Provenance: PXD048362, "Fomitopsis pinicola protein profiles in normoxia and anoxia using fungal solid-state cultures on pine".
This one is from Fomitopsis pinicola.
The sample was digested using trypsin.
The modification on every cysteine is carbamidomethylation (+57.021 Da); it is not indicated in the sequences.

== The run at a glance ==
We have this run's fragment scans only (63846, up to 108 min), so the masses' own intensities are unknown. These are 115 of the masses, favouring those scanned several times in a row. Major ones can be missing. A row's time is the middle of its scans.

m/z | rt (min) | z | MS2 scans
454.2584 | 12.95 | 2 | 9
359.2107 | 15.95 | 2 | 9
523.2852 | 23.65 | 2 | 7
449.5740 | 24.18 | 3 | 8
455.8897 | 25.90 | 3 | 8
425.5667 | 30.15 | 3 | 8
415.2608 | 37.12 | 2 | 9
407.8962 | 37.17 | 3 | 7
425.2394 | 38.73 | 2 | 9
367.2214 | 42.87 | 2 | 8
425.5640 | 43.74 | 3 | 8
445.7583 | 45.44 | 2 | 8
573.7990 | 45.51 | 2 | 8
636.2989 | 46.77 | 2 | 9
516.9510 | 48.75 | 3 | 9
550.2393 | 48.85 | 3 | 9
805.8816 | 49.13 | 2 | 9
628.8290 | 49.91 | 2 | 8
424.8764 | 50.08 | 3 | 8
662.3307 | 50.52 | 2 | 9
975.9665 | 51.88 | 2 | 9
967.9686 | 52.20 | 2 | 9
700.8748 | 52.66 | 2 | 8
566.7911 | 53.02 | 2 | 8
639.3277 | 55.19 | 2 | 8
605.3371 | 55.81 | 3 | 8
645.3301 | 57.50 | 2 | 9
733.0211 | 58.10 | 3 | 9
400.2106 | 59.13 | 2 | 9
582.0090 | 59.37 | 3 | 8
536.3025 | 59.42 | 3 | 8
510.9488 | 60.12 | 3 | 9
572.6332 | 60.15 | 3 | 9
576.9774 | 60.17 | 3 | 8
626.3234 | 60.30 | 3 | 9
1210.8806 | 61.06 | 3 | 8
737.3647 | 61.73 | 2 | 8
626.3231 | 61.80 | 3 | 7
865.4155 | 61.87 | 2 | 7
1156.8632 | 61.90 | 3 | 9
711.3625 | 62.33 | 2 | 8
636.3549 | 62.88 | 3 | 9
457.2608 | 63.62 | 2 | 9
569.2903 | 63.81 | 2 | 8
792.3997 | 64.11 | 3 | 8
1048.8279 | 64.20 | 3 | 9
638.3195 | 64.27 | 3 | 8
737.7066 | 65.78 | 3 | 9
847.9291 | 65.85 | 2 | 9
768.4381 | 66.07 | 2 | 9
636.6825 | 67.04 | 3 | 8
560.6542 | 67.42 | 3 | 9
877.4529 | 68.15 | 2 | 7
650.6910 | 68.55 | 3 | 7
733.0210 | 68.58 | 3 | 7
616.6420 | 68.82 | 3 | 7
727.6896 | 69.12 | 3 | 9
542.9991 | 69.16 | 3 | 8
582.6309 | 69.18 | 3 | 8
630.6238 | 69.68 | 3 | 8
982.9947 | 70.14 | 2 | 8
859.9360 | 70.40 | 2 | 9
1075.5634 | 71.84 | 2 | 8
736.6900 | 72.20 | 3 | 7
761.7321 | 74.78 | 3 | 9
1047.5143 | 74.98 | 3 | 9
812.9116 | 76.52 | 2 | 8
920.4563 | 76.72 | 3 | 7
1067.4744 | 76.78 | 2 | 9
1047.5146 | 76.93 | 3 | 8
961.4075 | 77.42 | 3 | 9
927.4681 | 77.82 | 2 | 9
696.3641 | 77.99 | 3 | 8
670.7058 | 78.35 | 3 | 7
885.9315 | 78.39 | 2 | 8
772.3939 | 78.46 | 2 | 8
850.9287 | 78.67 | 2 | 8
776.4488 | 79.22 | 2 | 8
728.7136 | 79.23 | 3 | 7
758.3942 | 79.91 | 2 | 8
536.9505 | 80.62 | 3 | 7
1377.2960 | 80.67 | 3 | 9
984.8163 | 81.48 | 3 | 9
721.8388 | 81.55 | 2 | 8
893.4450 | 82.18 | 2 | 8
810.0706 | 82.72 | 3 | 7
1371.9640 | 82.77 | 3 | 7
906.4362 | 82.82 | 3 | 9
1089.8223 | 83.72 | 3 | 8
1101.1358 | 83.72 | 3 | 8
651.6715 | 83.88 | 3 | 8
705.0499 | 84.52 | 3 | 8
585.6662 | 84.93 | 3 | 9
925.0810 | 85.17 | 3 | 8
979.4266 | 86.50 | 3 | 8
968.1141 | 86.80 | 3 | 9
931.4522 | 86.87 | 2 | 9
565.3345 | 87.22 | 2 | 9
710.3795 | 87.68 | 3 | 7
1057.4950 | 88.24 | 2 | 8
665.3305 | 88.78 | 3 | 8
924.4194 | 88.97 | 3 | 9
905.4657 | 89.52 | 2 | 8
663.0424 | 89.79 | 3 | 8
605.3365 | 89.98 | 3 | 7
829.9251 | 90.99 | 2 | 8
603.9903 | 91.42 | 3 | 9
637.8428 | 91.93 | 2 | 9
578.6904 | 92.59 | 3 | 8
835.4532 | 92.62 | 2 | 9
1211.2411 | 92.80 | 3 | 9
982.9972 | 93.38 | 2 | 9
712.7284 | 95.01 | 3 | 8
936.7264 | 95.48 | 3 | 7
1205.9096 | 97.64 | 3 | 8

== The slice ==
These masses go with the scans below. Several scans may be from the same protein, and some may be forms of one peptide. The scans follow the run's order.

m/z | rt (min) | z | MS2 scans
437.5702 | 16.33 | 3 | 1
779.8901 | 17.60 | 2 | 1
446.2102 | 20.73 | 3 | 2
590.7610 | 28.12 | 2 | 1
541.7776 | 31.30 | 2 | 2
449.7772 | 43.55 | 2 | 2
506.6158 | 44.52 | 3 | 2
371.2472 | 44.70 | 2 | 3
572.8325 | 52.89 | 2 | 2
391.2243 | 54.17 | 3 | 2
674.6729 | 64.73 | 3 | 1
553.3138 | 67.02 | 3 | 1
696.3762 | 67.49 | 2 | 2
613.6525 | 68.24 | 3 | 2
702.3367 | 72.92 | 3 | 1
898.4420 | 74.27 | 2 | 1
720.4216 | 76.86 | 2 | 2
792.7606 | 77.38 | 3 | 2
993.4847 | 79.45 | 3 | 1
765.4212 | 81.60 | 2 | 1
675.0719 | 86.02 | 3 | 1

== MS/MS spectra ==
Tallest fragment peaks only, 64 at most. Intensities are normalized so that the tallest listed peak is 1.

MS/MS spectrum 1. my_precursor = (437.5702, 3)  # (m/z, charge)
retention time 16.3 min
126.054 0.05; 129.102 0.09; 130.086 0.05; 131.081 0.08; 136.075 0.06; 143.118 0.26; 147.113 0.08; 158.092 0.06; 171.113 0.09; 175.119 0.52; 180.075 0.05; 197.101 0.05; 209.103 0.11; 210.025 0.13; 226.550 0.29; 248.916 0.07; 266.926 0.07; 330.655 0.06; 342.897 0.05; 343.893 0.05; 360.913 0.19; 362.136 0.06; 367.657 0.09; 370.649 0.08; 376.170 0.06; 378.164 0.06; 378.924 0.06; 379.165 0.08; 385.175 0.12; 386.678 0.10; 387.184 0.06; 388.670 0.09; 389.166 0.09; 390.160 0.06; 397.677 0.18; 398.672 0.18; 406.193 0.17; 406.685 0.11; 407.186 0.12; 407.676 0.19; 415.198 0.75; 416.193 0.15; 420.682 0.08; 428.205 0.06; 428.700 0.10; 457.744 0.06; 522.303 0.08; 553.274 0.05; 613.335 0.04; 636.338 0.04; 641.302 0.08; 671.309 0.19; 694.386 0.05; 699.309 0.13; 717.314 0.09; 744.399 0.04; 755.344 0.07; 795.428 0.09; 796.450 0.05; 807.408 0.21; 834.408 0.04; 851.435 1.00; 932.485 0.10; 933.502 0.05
Fragment assignments: 175.119 y1 | 522.303 y4 | 694.386 y6 | 795.428 y7 | 932.485 y8 | 171.113 b2 | 158.092 y1-NH3 | 457.744 y8-H2O^2+ | 143.118 a2
Matches:
  AVAHHTTASFIR (very high, 99%)
Protein: 26S proteasome regulatory subunit 6B homolog (FOMPIDRAFT_1021221, S8EQ68, Fomitopsis schrenkii)

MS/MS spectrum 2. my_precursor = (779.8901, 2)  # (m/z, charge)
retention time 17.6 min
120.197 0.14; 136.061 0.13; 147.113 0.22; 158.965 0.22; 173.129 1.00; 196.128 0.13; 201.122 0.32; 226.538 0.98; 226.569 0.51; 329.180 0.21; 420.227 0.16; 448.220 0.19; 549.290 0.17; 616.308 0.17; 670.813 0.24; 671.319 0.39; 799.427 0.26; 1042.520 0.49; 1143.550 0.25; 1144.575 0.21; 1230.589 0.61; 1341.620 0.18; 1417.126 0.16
Fragment assignments: 147.113 y1 | 549.290 y5 | 799.427 y7 | 1042.520 y10 | 1143.550 y11 | 1230.589 y12 | 201.122 b2 | 329.180 b3 | 1341.620 y13-NH3 | 670.813 y13-H2O^2+ | 671.319 y13-NH3^2+ | 173.129 a2
Matches:
  SLQSTGGEHLATTEK (very high, 99%)
Protein: Sugar phosphate phosphatase (FOMPIDRAFT_1116265, S8EET3, Fomitopsis schrenkii)

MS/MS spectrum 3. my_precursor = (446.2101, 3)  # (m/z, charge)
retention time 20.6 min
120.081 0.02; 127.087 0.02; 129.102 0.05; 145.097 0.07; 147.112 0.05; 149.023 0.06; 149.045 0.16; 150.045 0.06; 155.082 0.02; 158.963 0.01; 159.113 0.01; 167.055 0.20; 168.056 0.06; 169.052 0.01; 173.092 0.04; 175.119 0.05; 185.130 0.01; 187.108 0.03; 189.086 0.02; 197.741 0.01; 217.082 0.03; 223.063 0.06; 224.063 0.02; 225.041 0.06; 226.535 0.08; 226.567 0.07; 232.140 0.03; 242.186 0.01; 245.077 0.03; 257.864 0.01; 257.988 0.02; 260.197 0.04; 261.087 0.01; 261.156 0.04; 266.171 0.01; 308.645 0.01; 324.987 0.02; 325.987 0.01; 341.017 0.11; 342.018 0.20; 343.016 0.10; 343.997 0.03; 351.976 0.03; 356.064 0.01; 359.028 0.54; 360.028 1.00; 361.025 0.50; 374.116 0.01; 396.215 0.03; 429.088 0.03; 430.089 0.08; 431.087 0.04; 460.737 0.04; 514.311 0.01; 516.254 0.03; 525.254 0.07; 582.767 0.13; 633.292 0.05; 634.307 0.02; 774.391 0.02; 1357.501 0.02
Fragment assignments: 175.119 y1 | 266.171 y4^2+ | 396.215 y6^2+ | 460.737 y7^2+ | 525.254 y8^2+ | 582.767 y9^2+ | 633.292 y10^2+ | 173.092 b2 | 514.311 y4-NH3 | 774.391 y6-NH3 | 516.254 y8-H2O^2+ | 155.082 b2-H2O | 145.097 a2
Matches:
  ATDEEMESLRR (high, 90%)
Protein: Sugar phosphate phosphatase (FOMPIDRAFT_1116265, S8EET3, Fomitopsis schrenkii)

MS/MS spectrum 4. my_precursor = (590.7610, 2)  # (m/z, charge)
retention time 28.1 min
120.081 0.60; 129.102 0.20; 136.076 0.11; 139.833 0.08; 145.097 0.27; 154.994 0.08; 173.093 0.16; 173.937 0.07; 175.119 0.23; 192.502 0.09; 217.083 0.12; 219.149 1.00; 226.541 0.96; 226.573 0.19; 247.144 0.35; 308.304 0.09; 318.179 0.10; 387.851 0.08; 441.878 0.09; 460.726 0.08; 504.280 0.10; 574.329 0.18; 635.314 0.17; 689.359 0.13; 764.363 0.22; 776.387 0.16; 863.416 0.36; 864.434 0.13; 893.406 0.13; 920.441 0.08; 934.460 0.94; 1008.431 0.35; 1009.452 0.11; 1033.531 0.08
Fragment assignments: 175.119 y1 | 504.280 y4 | 635.314 y5 | 764.363 y6 | 893.406 y7 | 1008.431 y8 | 173.093 b2 | 145.097 a2
Matches:
  ATDEEMESLR (very high, 99%)
Protein: Sugar phosphate phosphatase (FOMPIDRAFT_1116265, S8EET3, Fomitopsis schrenkii)
Likely co-fragmented peptide: FVASSDATNIR [z=2] - 247.144 b2 | 574.329 y5 | 689.359 y6 | 776.387 y7 | 934.460 y9 | 1033.531 y10

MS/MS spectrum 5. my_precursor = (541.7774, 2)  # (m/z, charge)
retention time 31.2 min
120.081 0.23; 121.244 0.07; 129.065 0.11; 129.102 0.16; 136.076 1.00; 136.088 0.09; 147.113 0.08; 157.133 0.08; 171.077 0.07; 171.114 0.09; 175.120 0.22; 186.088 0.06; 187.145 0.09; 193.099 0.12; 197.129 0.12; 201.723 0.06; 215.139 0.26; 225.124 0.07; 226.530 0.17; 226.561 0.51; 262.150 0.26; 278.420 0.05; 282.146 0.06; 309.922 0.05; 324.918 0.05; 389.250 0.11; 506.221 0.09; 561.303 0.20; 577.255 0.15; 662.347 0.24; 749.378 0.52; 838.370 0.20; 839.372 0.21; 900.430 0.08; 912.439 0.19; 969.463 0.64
Fragment assignments: 175.120 y1 | 389.250 y3 | 561.303 y5 | 662.347 y6 | 749.378 y7 | 912.439 y8 | 969.463 y9 | 171.114 b2 | 187.145 internal TL-CO | 197.129 internal TL-H2O | 215.139 internal TL | 136.076 imm(Y)
Matches:
  IGYSTGDTLR (very high, 99%)
Protein: AMP-dependent synthetase/ligase domain-containing protein (FOMPIDRAFT_1021105, S8G738, Fomitopsis schrenkii)

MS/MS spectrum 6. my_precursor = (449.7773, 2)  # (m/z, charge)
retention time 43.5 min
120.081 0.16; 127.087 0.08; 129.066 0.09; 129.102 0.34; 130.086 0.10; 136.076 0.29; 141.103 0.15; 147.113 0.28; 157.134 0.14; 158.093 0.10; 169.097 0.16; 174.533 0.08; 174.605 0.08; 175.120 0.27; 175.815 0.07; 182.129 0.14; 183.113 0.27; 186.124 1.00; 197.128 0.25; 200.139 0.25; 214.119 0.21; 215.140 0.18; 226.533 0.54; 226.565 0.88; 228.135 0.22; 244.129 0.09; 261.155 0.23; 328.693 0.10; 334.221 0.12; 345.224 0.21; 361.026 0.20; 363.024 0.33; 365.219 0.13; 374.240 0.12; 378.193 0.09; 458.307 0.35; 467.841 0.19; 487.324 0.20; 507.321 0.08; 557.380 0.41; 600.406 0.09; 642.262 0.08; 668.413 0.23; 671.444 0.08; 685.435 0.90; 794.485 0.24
Fragment assignments: 175.120 y1 | 345.224 y3 | 458.307 y4 | 557.380 y5 | 685.435 y6 | 214.119 b2 | 158.093 y1-NH3 | 668.413 y6-NH3 | 186.124 a2
Matches:
  NVQVLGLR (very high, 98%)
Protein: AMP-dependent synthetase/ligase domain-containing protein (FOMPIDRAFT_1021105, S8G738, Fomitopsis schrenkii)
Likely co-fragmented peptide: QVALLLNK [z=2] - 147.113 y1 | 228.135 b2 | 261.155 y2 | 374.240 y3 | 487.324 y4 | 600.406 y5 | 671.444 y6

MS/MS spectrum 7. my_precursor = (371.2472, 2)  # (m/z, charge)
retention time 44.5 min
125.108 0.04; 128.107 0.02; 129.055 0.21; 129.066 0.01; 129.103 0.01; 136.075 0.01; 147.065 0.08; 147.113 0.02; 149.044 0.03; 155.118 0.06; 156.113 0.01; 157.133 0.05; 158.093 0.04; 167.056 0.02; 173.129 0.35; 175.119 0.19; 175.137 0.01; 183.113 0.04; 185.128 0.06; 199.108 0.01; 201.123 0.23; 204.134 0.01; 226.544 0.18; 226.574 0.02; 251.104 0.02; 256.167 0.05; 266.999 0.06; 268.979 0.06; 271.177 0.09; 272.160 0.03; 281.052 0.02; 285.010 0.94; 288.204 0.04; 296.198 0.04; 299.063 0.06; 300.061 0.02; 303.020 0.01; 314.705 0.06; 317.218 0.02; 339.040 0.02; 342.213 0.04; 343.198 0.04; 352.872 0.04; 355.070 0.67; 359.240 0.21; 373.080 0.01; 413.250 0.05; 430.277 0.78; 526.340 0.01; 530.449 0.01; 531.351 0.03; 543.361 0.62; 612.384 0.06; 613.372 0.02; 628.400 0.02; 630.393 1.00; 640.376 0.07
Fragment assignments: 147.113 y1 | 204.134 y2 | 317.218 y3 | 531.351 y5 | 628.400 y6 | 314.705 y6^2+ | 129.103 y1-H2O
Matches:
  LPTILGK (low, 60%)
  other (low, 40%)
Protein: Sugar phosphate phosphatase (FOMPIDRAFT_1116265, S8EET3, Fomitopsis schrenkii), if the peptide is right

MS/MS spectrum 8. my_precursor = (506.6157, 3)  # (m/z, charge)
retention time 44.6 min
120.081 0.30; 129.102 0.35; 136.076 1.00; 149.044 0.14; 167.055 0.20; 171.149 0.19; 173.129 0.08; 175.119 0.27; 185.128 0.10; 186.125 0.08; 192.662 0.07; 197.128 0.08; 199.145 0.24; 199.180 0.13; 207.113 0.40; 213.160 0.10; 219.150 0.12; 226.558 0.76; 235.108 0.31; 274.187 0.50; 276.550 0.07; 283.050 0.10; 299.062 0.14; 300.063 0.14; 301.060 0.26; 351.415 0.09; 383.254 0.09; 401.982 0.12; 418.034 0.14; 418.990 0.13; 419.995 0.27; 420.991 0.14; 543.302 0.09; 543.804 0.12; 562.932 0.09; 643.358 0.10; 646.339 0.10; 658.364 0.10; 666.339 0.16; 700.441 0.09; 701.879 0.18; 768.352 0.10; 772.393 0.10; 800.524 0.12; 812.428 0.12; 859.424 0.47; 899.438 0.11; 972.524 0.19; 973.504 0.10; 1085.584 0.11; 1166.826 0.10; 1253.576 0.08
Fragment assignments: 643.358 y6 | 772.393 y7 | 859.424 y8 | 972.524 y9 | 1085.584 y10 | 543.302 y10^2+ | 235.108 b2 | 129.102 y1-H2O | 207.113 a2 | 136.076 imm(Y)
Matches:
  YAVVLLSEGRPGEK (high, 90%)
Protein: Sugar phosphate phosphatase (FOMPIDRAFT_1116265, S8EET3, Fomitopsis schrenkii)

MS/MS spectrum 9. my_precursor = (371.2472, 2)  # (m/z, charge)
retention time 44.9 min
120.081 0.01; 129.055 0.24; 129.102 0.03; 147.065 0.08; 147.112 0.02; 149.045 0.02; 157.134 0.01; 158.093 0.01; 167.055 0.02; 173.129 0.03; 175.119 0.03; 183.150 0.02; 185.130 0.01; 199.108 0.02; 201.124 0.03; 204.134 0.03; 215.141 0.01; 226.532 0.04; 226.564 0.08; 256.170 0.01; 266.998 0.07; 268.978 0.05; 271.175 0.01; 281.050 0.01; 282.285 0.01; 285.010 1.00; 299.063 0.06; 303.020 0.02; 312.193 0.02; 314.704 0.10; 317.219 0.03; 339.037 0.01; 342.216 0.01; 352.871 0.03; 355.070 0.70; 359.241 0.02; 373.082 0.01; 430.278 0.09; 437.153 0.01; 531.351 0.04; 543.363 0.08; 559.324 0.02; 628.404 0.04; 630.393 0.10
Fragment assignments: 147.112 y1 | 204.134 y2 | 317.219 y3 | 531.351 y5 | 628.404 y6 | 314.704 y6^2+ | 312.193 b3 | 129.102 y1-H2O | 183.150 a2
Matches:
  LPTILGK (high, 85%)
  other (very low, 15%)
Protein: Sugar phosphate phosphatase (FOMPIDRAFT_1116265, S8EET3, Fomitopsis schrenkii)

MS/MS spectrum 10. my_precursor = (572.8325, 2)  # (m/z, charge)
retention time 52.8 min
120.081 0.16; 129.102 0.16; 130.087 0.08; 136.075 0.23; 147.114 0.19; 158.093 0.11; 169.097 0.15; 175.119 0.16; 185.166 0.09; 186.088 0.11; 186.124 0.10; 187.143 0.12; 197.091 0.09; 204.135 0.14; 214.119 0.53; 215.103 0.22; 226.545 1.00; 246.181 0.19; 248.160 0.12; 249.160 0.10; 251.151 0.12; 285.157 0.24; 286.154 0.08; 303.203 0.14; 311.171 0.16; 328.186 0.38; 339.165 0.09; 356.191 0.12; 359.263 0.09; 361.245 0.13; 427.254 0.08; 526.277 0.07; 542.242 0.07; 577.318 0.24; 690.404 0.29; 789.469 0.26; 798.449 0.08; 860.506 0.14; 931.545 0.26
Fragment assignments: 147.114 y1 | 248.160 y2 | 361.245 y3 | 577.318 y5 | 690.404 y6 | 789.469 y7 | 860.506 y8 | 931.545 y9 | 214.119 b2 | 285.157 b3 | 356.191 b4 | 129.102 y1-H2O | 130.087 y1-NH3 | 197.091 b2-NH3 | 339.165 b4-NH3 | 186.124 a2 | 158.093 internal NA-CO | 186.088 internal NA
Matches:
  VNAAVLSEITK (high, 95%)
  VNAAVLSELTK (very low, 5%)
The sequence fits with Ile and with Leu.
Protein: AMP-dependent synthetase/ligase domain-containing protein (FOMPIDRAFT_1021105, S8G738, Fomitopsis schrenkii)

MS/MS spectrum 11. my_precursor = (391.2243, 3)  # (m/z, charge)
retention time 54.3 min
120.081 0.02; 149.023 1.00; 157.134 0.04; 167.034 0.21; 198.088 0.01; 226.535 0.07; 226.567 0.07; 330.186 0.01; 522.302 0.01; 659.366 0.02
Fragment assignments: 522.302 y4 | 659.366 y5 | 330.186 y5^2+ | 157.134 a2 | 120.081 imm(F)
Matches:
  AIGSALHSLFR (low, 60%)
  other (low, 40%)
Protein: AMP-dependent synthetase/ligase domain-containing protein (FOMPIDRAFT_1021105, S8G738, Fomitopsis schrenkii), if the peptide is right

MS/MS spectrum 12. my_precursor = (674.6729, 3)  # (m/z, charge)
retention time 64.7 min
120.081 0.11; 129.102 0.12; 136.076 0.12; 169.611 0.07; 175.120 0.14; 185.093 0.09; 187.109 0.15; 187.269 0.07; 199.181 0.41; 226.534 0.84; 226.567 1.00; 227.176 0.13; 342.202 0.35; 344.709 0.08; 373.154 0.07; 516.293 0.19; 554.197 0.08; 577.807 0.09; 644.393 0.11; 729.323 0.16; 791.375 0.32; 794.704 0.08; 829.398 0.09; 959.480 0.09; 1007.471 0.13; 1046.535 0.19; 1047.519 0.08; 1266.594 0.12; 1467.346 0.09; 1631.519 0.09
Fragment assignments: 175.120 y1 | 516.293 y4 | 644.393 y5 | 959.480 y8 | 1046.535 y9 | 1266.594 y11 | 791.375 y14^2+ | 227.176 b2 | 342.202 b3 | 199.181 a2 | 185.093 internal PS | 373.154 internal PSMG | 120.081 imm(F) | 136.076 imm(Y)
Matches:
  LIDVPSMGYSAEDKPFPR (very high, 99%)
Protein: AMP-dependent synthetase/ligase domain-containing protein (FOMPIDRAFT_1021105, S8G738, Fomitopsis schrenkii)

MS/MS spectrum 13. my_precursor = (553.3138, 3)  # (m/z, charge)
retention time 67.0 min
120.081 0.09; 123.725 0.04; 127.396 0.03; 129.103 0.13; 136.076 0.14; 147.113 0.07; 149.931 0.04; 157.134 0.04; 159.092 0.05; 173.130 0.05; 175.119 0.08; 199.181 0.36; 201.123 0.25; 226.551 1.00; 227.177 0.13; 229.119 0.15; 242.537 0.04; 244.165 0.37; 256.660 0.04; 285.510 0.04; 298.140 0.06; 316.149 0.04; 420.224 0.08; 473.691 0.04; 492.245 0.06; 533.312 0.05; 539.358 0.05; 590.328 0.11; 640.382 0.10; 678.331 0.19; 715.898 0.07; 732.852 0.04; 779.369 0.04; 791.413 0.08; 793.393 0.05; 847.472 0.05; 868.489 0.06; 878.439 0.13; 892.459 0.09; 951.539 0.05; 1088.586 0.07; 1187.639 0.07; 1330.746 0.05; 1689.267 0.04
Fragment assignments: 147.113 y1 | 420.224 y3 | 533.312 y4 | 590.328 y5 | 256.660 b6^2+ | 640.382 b8 | 868.489 b10 | 129.103 y1-H2O | 951.539 b11-H2O | 159.092 imm(W)
Matches:
  KGVLGGGALDTVGIWSK (high, 90%)
Protein: AMP-dependent synthetase/ligase domain-containing protein (FOMPIDRAFT_1021105, S8G738, Fomitopsis schrenkii)

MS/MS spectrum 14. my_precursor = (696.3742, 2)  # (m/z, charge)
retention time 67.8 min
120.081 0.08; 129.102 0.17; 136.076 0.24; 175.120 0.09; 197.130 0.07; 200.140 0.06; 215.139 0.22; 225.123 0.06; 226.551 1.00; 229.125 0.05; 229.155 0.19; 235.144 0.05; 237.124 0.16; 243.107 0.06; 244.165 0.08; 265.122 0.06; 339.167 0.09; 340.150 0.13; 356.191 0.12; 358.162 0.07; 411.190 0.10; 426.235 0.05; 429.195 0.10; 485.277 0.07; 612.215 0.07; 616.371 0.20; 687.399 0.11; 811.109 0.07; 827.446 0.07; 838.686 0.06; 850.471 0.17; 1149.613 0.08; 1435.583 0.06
Fragment assignments: 616.371 y6 | 687.399 y7 | 850.471 y8 | 1149.613 y11 | 358.162 b3 | 429.195 b4 | 225.123 b2-H2O | 340.150 b3-H2O | 411.190 b4-H2O | 215.139 a2 | 136.076 imm(Y)
Matches:
  ELDALYAPTSAKL (very high, 99%)
Protein: AMP-dependent synthetase/ligase domain-containing protein (FOMPIDRAFT_1021105, S8G738, Fomitopsis schrenkii)

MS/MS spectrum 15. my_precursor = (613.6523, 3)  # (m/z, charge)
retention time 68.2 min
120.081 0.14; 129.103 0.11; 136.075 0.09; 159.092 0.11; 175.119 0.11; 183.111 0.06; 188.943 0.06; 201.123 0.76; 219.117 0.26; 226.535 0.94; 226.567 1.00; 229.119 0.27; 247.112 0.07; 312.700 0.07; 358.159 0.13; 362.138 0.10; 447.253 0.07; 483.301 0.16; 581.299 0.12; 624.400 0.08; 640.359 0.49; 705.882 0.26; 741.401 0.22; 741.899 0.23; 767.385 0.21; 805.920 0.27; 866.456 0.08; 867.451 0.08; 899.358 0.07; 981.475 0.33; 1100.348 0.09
Fragment assignments: 175.119 y1 | 624.400 y5 | 312.700 y5^2+ | 483.301 y8^2+ | 640.359 y12^2+ | 705.882 y13^2+ | 741.401 y14^2+ | 805.920 y15^2+ | 229.119 b2 | 358.159 b3 | 201.123 a2 | 741.899 y14^2+ iso1
Matches:
  DLEAMGAADLVEPVRPR (high, 90%)
Protein: AMP-dependent synthetase/ligase domain-containing protein (FOMPIDRAFT_1021105, S8G738, Fomitopsis schrenkii)
Likely co-fragmented peptide: M(ox)VDVWTSFAR [z=2] - 247.112 b2 | 362.138 b3 | 767.385 y6 | 866.456 y7 | 981.475 y8

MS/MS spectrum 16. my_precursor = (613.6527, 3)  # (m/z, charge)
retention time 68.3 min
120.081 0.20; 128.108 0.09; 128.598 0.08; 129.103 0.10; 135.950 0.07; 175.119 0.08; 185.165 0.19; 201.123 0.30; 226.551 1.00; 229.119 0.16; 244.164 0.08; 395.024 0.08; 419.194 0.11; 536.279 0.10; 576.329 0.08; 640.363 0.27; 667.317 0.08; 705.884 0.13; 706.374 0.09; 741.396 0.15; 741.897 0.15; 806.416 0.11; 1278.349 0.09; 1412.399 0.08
The same precursor as scan 15 and at about the same time. The peaks in common include scan 15's b2, y1, y12^2+, y13^2+ and y14^2+.
Fragment assignments: 175.119 y1 | 576.329 y10^2+ | 640.363 y12^2+ | 705.884 y13^2+ | 741.396 y14^2+ | 229.119 b2 | 201.123 a2 | 741.897 y14^2+ iso1
Matches:
  DLEAMGAADLVEPVRPR (high, 90%)
Protein: AMP-dependent synthetase/ligase domain-containing protein (FOMPIDRAFT_1021105, S8G738, Fomitopsis schrenkii)

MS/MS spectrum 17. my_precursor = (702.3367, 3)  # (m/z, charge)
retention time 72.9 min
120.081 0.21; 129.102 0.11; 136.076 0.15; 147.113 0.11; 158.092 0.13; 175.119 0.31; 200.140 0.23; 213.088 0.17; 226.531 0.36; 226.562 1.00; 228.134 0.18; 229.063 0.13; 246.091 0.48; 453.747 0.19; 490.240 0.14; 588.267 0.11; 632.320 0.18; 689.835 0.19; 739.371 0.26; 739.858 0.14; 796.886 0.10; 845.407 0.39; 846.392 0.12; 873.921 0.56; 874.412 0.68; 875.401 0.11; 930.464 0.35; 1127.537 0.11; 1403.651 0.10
Fragment assignments: 175.119 y1 | 453.747 y7^2+ | 632.320 y10^2+ | 689.835 y11^2+ | 739.371 y12^2+ | 796.886 y13^2+ | 845.407 y14^2+ | 873.921 y15^2+ | 930.464 y16^2+ | 246.091 b2 | 158.092 y1-NH3 | 229.063 b2-NH3 | 200.140 internal NL-CO | 213.088 internal PD | 228.134 internal NL | 136.076 imm(Y)
Matches:
  MNLGPDVDLEDYVSRPER (very high, 99%)
Protein: 26S proteasome regulatory subunit 6B homolog (FOMPIDRAFT_1021221, S8EQ68, Fomitopsis schrenkii)

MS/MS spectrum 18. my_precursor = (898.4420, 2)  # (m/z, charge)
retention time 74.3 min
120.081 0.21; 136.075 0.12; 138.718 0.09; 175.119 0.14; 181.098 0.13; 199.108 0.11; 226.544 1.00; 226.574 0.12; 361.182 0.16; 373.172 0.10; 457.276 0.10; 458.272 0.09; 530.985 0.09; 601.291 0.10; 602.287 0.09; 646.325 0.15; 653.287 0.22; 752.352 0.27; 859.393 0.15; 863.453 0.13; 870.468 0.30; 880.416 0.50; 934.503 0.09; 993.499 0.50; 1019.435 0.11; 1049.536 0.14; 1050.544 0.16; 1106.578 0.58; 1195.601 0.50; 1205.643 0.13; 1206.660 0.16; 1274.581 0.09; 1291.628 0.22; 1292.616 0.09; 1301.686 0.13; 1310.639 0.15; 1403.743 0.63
Fragment assignments: 175.119 y1 | 870.468 y7 | 1195.601 y10 | 1310.639 y11 | 199.108 b2 | 373.172 b4 | 601.291 b6 | 1292.616 y11-H2O | 181.098 b2-H2O | 120.081 imm(F)
Matches:
  TPSSIDPNNPPWPAFR (high, 90%)
Protein: Sugar phosphate phosphatase (FOMPIDRAFT_1116265, S8EET3, Fomitopsis schrenkii)
Likely co-fragmented peptide: KSQIFSTAADNQPTVLIQVYEGER [z=3] - 361.182 y3 | 457.276 b4 | 653.287 y5 | 880.416 y7 | 934.503 b9 | 993.499 y8 | 1291.628 b12

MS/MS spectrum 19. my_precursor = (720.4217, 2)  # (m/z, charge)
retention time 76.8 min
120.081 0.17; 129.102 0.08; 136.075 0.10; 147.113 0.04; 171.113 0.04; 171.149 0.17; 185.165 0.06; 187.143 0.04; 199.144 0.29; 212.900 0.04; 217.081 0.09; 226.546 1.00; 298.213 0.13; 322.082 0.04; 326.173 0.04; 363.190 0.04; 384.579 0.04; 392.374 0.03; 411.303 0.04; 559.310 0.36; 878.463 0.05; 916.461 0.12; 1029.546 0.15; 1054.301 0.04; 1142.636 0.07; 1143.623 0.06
Fragment assignments: 147.113 y1 | 363.190 y3 | 559.310 y5 | 916.461 y8 | 1029.546 y9 | 1142.636 y10 | 199.144 b2 | 298.213 b3 | 411.303 b4 | 129.102 y1-H2O | 171.149 a2 | 217.081 internal ES | 326.173 internal PVE
Matches:
  VVVILDEIPVESK (very high, 99%)
Protein: AMP-dependent synthetase/ligase domain-containing protein (FOMPIDRAFT_1021105, S8G738, Fomitopsis schrenkii)

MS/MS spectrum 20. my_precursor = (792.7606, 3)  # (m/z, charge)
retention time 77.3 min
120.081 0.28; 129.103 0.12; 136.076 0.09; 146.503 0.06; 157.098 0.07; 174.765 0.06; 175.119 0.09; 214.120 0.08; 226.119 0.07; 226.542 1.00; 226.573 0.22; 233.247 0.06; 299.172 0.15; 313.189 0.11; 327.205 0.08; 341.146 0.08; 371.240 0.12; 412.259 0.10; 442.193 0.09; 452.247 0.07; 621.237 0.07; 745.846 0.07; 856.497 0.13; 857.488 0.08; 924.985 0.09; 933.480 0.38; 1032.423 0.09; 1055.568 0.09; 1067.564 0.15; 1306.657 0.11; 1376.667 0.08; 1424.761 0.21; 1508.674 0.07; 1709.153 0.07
Fragment assignments: 175.119 y1 | 1067.564 y9 | 1424.761 y12 | 933.480 y16^2+ | 313.189 b4 | 412.259 b5 | 327.205 internal NVL | 341.146 internal PQD | 442.193 internal PQDT | 120.081 imm(F)
Matches:
  AAIGVVPQDTPLFHSNVLENVR (high, 90%)
Protein: Iron-sulfur clusters transporter ATM1, mitochondrial (FOMPIDRAFT_1021314, S8EMV2, Fomitopsis schrenkii)

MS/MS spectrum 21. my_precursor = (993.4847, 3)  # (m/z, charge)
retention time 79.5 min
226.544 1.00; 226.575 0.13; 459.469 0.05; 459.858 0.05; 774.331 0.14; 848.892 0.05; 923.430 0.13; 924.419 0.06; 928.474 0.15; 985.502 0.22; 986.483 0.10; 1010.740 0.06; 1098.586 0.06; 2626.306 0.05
Fragment assignments: 928.474 y10 | 985.502 y11 | 1098.586 y12 | 848.892 b15^2+
Matches:
  KLTYDCAAPPSTEFDIAIGPMASAAGAPR (low, 60%)
  other (low, 40%)
Protein: Sugar phosphate phosphatase (FOMPIDRAFT_1116265, S8EET3, Fomitopsis schrenkii), if the peptide is right

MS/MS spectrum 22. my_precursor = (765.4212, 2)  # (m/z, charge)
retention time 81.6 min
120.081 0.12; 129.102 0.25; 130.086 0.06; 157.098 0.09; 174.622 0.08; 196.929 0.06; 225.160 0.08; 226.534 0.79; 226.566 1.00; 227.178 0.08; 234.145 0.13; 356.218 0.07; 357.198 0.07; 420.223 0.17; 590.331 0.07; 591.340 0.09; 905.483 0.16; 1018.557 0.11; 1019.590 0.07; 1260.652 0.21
Fragment assignments: 234.145 y2 | 420.223 y3 | 590.331 y5 | 905.483 y8 | 1018.557 y9 | 1260.652 y13 | 157.098 b2 | 130.086 y1-NH3 | 129.102 a2
Matches:
  GVLGGGALDTVGIWSK (high, 90%)
Protein: AMP-dependent synthetase/ligase domain-containing protein (FOMPIDRAFT_1021105, S8G738, Fomitopsis schrenkii)

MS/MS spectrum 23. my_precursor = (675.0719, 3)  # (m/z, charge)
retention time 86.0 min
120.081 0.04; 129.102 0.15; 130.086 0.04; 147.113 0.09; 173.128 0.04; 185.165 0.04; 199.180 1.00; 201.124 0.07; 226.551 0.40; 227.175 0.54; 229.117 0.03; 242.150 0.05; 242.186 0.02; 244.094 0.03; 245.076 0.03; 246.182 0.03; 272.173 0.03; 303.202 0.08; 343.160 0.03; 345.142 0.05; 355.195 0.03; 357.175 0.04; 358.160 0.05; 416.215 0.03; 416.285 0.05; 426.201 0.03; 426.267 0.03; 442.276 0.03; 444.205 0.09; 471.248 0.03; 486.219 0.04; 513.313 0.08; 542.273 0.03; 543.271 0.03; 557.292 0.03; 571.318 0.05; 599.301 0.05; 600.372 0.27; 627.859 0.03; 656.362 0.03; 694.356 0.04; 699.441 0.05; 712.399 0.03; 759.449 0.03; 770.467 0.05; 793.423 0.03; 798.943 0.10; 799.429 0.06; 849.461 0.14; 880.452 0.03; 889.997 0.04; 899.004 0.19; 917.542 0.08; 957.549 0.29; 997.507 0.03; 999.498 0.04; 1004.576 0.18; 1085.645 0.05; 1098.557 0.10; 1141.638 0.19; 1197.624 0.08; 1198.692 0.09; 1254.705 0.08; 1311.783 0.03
Fragment assignments: 272.173 y2 | 442.276 y4 | 513.313 y5 | 759.449 y7 | 957.549 y9 | 1085.645 y10 | 227.175 b2 | 471.248 b4 | 199.180 a2 | 201.124 internal DI-CO | 229.117 internal DI | 242.150 internal IQ | 242.186 internal LK | 245.076 internal ED | 357.175 internal DIQ | 358.160 internal LED | 486.219 internal EDIQ | 120.081 imm(F)
Matches:
  LLEDIQILKPTFVAAVPR (very high, 99%)
Protein: AMP-dependent synthetase/ligase domain-containing protein (FOMPIDRAFT_1021105, S8G738, Fomitopsis schrenkii)

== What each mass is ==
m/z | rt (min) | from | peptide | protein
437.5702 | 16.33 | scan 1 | AVAHHTTASFIR | 26S proteasome regulatory subunit 6B homolog (S8EQ68)
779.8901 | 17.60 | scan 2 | SLQSTGGEHLATTEK | Sugar phosphate phosphatase (S8EET3)
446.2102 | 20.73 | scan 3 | ATDEEMESLRR | Sugar phosphate phosphatase (S8EET3)
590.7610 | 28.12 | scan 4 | ATDEEMESLR | Sugar phosphate phosphatase (S8EET3)
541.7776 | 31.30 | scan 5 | IGYSTGDTLR | AMP-dependent synthetase/ligase domain-containing protein (S8G738)
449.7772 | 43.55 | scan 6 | NVQVLGLR | AMP-dependent synthetase/ligase domain-containing protein (S8G738)
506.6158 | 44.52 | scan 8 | YAVVLLSEGRPGEK | Sugar phosphate phosphatase (S8EET3)
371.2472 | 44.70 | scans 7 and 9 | LPTILGK | Sugar phosphate phosphatase (S8EET3)
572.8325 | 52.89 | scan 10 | VNAAVLSEITK | AMP-dependent synthetase/ligase domain-containing protein (S8G738)
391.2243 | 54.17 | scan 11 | AIGSALHSLFR (uncertain) | AMP-dependent synthetase/ligase domain-containing protein (S8G738), if the peptide is right
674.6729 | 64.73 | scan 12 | LIDVPSMGYSAEDKPFPR | AMP-dependent synthetase/ligase domain-containing protein (S8G738)
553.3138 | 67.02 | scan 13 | KGVLGGGALDTVGIWSK | AMP-dependent synthetase/ligase domain-containing protein (S8G738)
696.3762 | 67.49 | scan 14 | ELDALYAPTSAKL | AMP-dependent synthetase/ligase domain-containing protein (S8G738)
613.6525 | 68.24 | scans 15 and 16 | DLEAMGAADLVEPVRPR | AMP-dependent synthetase/ligase domain-containing protein (S8G738)
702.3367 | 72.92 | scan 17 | MNLGPDVDLEDYVSRPER | 26S proteasome regulatory subunit 6B homolog (S8EQ68)
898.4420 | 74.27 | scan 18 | TPSSIDPNNPPWPAFR | Sugar phosphate phosphatase (S8EET3)
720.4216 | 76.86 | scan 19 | VVVILDEIPVESK | AMP-dependent synthetase/ligase domain-containing protein (S8G738)
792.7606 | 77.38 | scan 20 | AAIGVVPQDTPLFHSNVLENVR | Iron-sulfur clusters transporter ATM1, mitochondrial (S8EMV2)
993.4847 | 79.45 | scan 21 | KLTYDCAAPPSTEFDIAIGPMASAAGAPR (uncertain) | Sugar phosphate phosphatase (S8EET3), if the peptide is right
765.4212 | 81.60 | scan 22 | GVLGGGALDTVGIWSK | AMP-dependent synthetase/ligase domain-containing protein (S8G738)
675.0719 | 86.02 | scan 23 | LLEDIQILKPTFVAAVPR | AMP-dependent synthetase/ligase domain-containing protein (S8G738)

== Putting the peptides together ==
- Scans 1 and 17: 2 peptides of 26S proteasome regulatory subunit 6B homolog (FOMPIDRAFT_1021221, S8EQ68, Fomitopsis schrenkii). These scans cover residues 212-223 and 346-363 of its 412 residues.
- Scans 2, 3, 4, 8, 9 and 18: 6 peptides of Sugar phosphate phosphatase (FOMPIDRAFT_1116265, S8EET3, Fomitopsis schrenkii). These scans cover residues 25-40, 56-62, 235-249, 339-349 and 474-487 of its 491 residues. Scans 7 and 21 may belong here too.
- Scans 5, 6, 10, 12, 13, 14, 15, 16, 19, 22 and 23: 10 peptides of AMP-dependent synthetase/ligase domain-containing protein (FOMPIDRAFT_1021105, S8G738, Fomitopsis schrenkii). These scans cover residues 113-129, 194-206, 217-241, 312-339, 464-481, 612-622 and 670-682 of its 682 residues. Scan 11 may belong here too.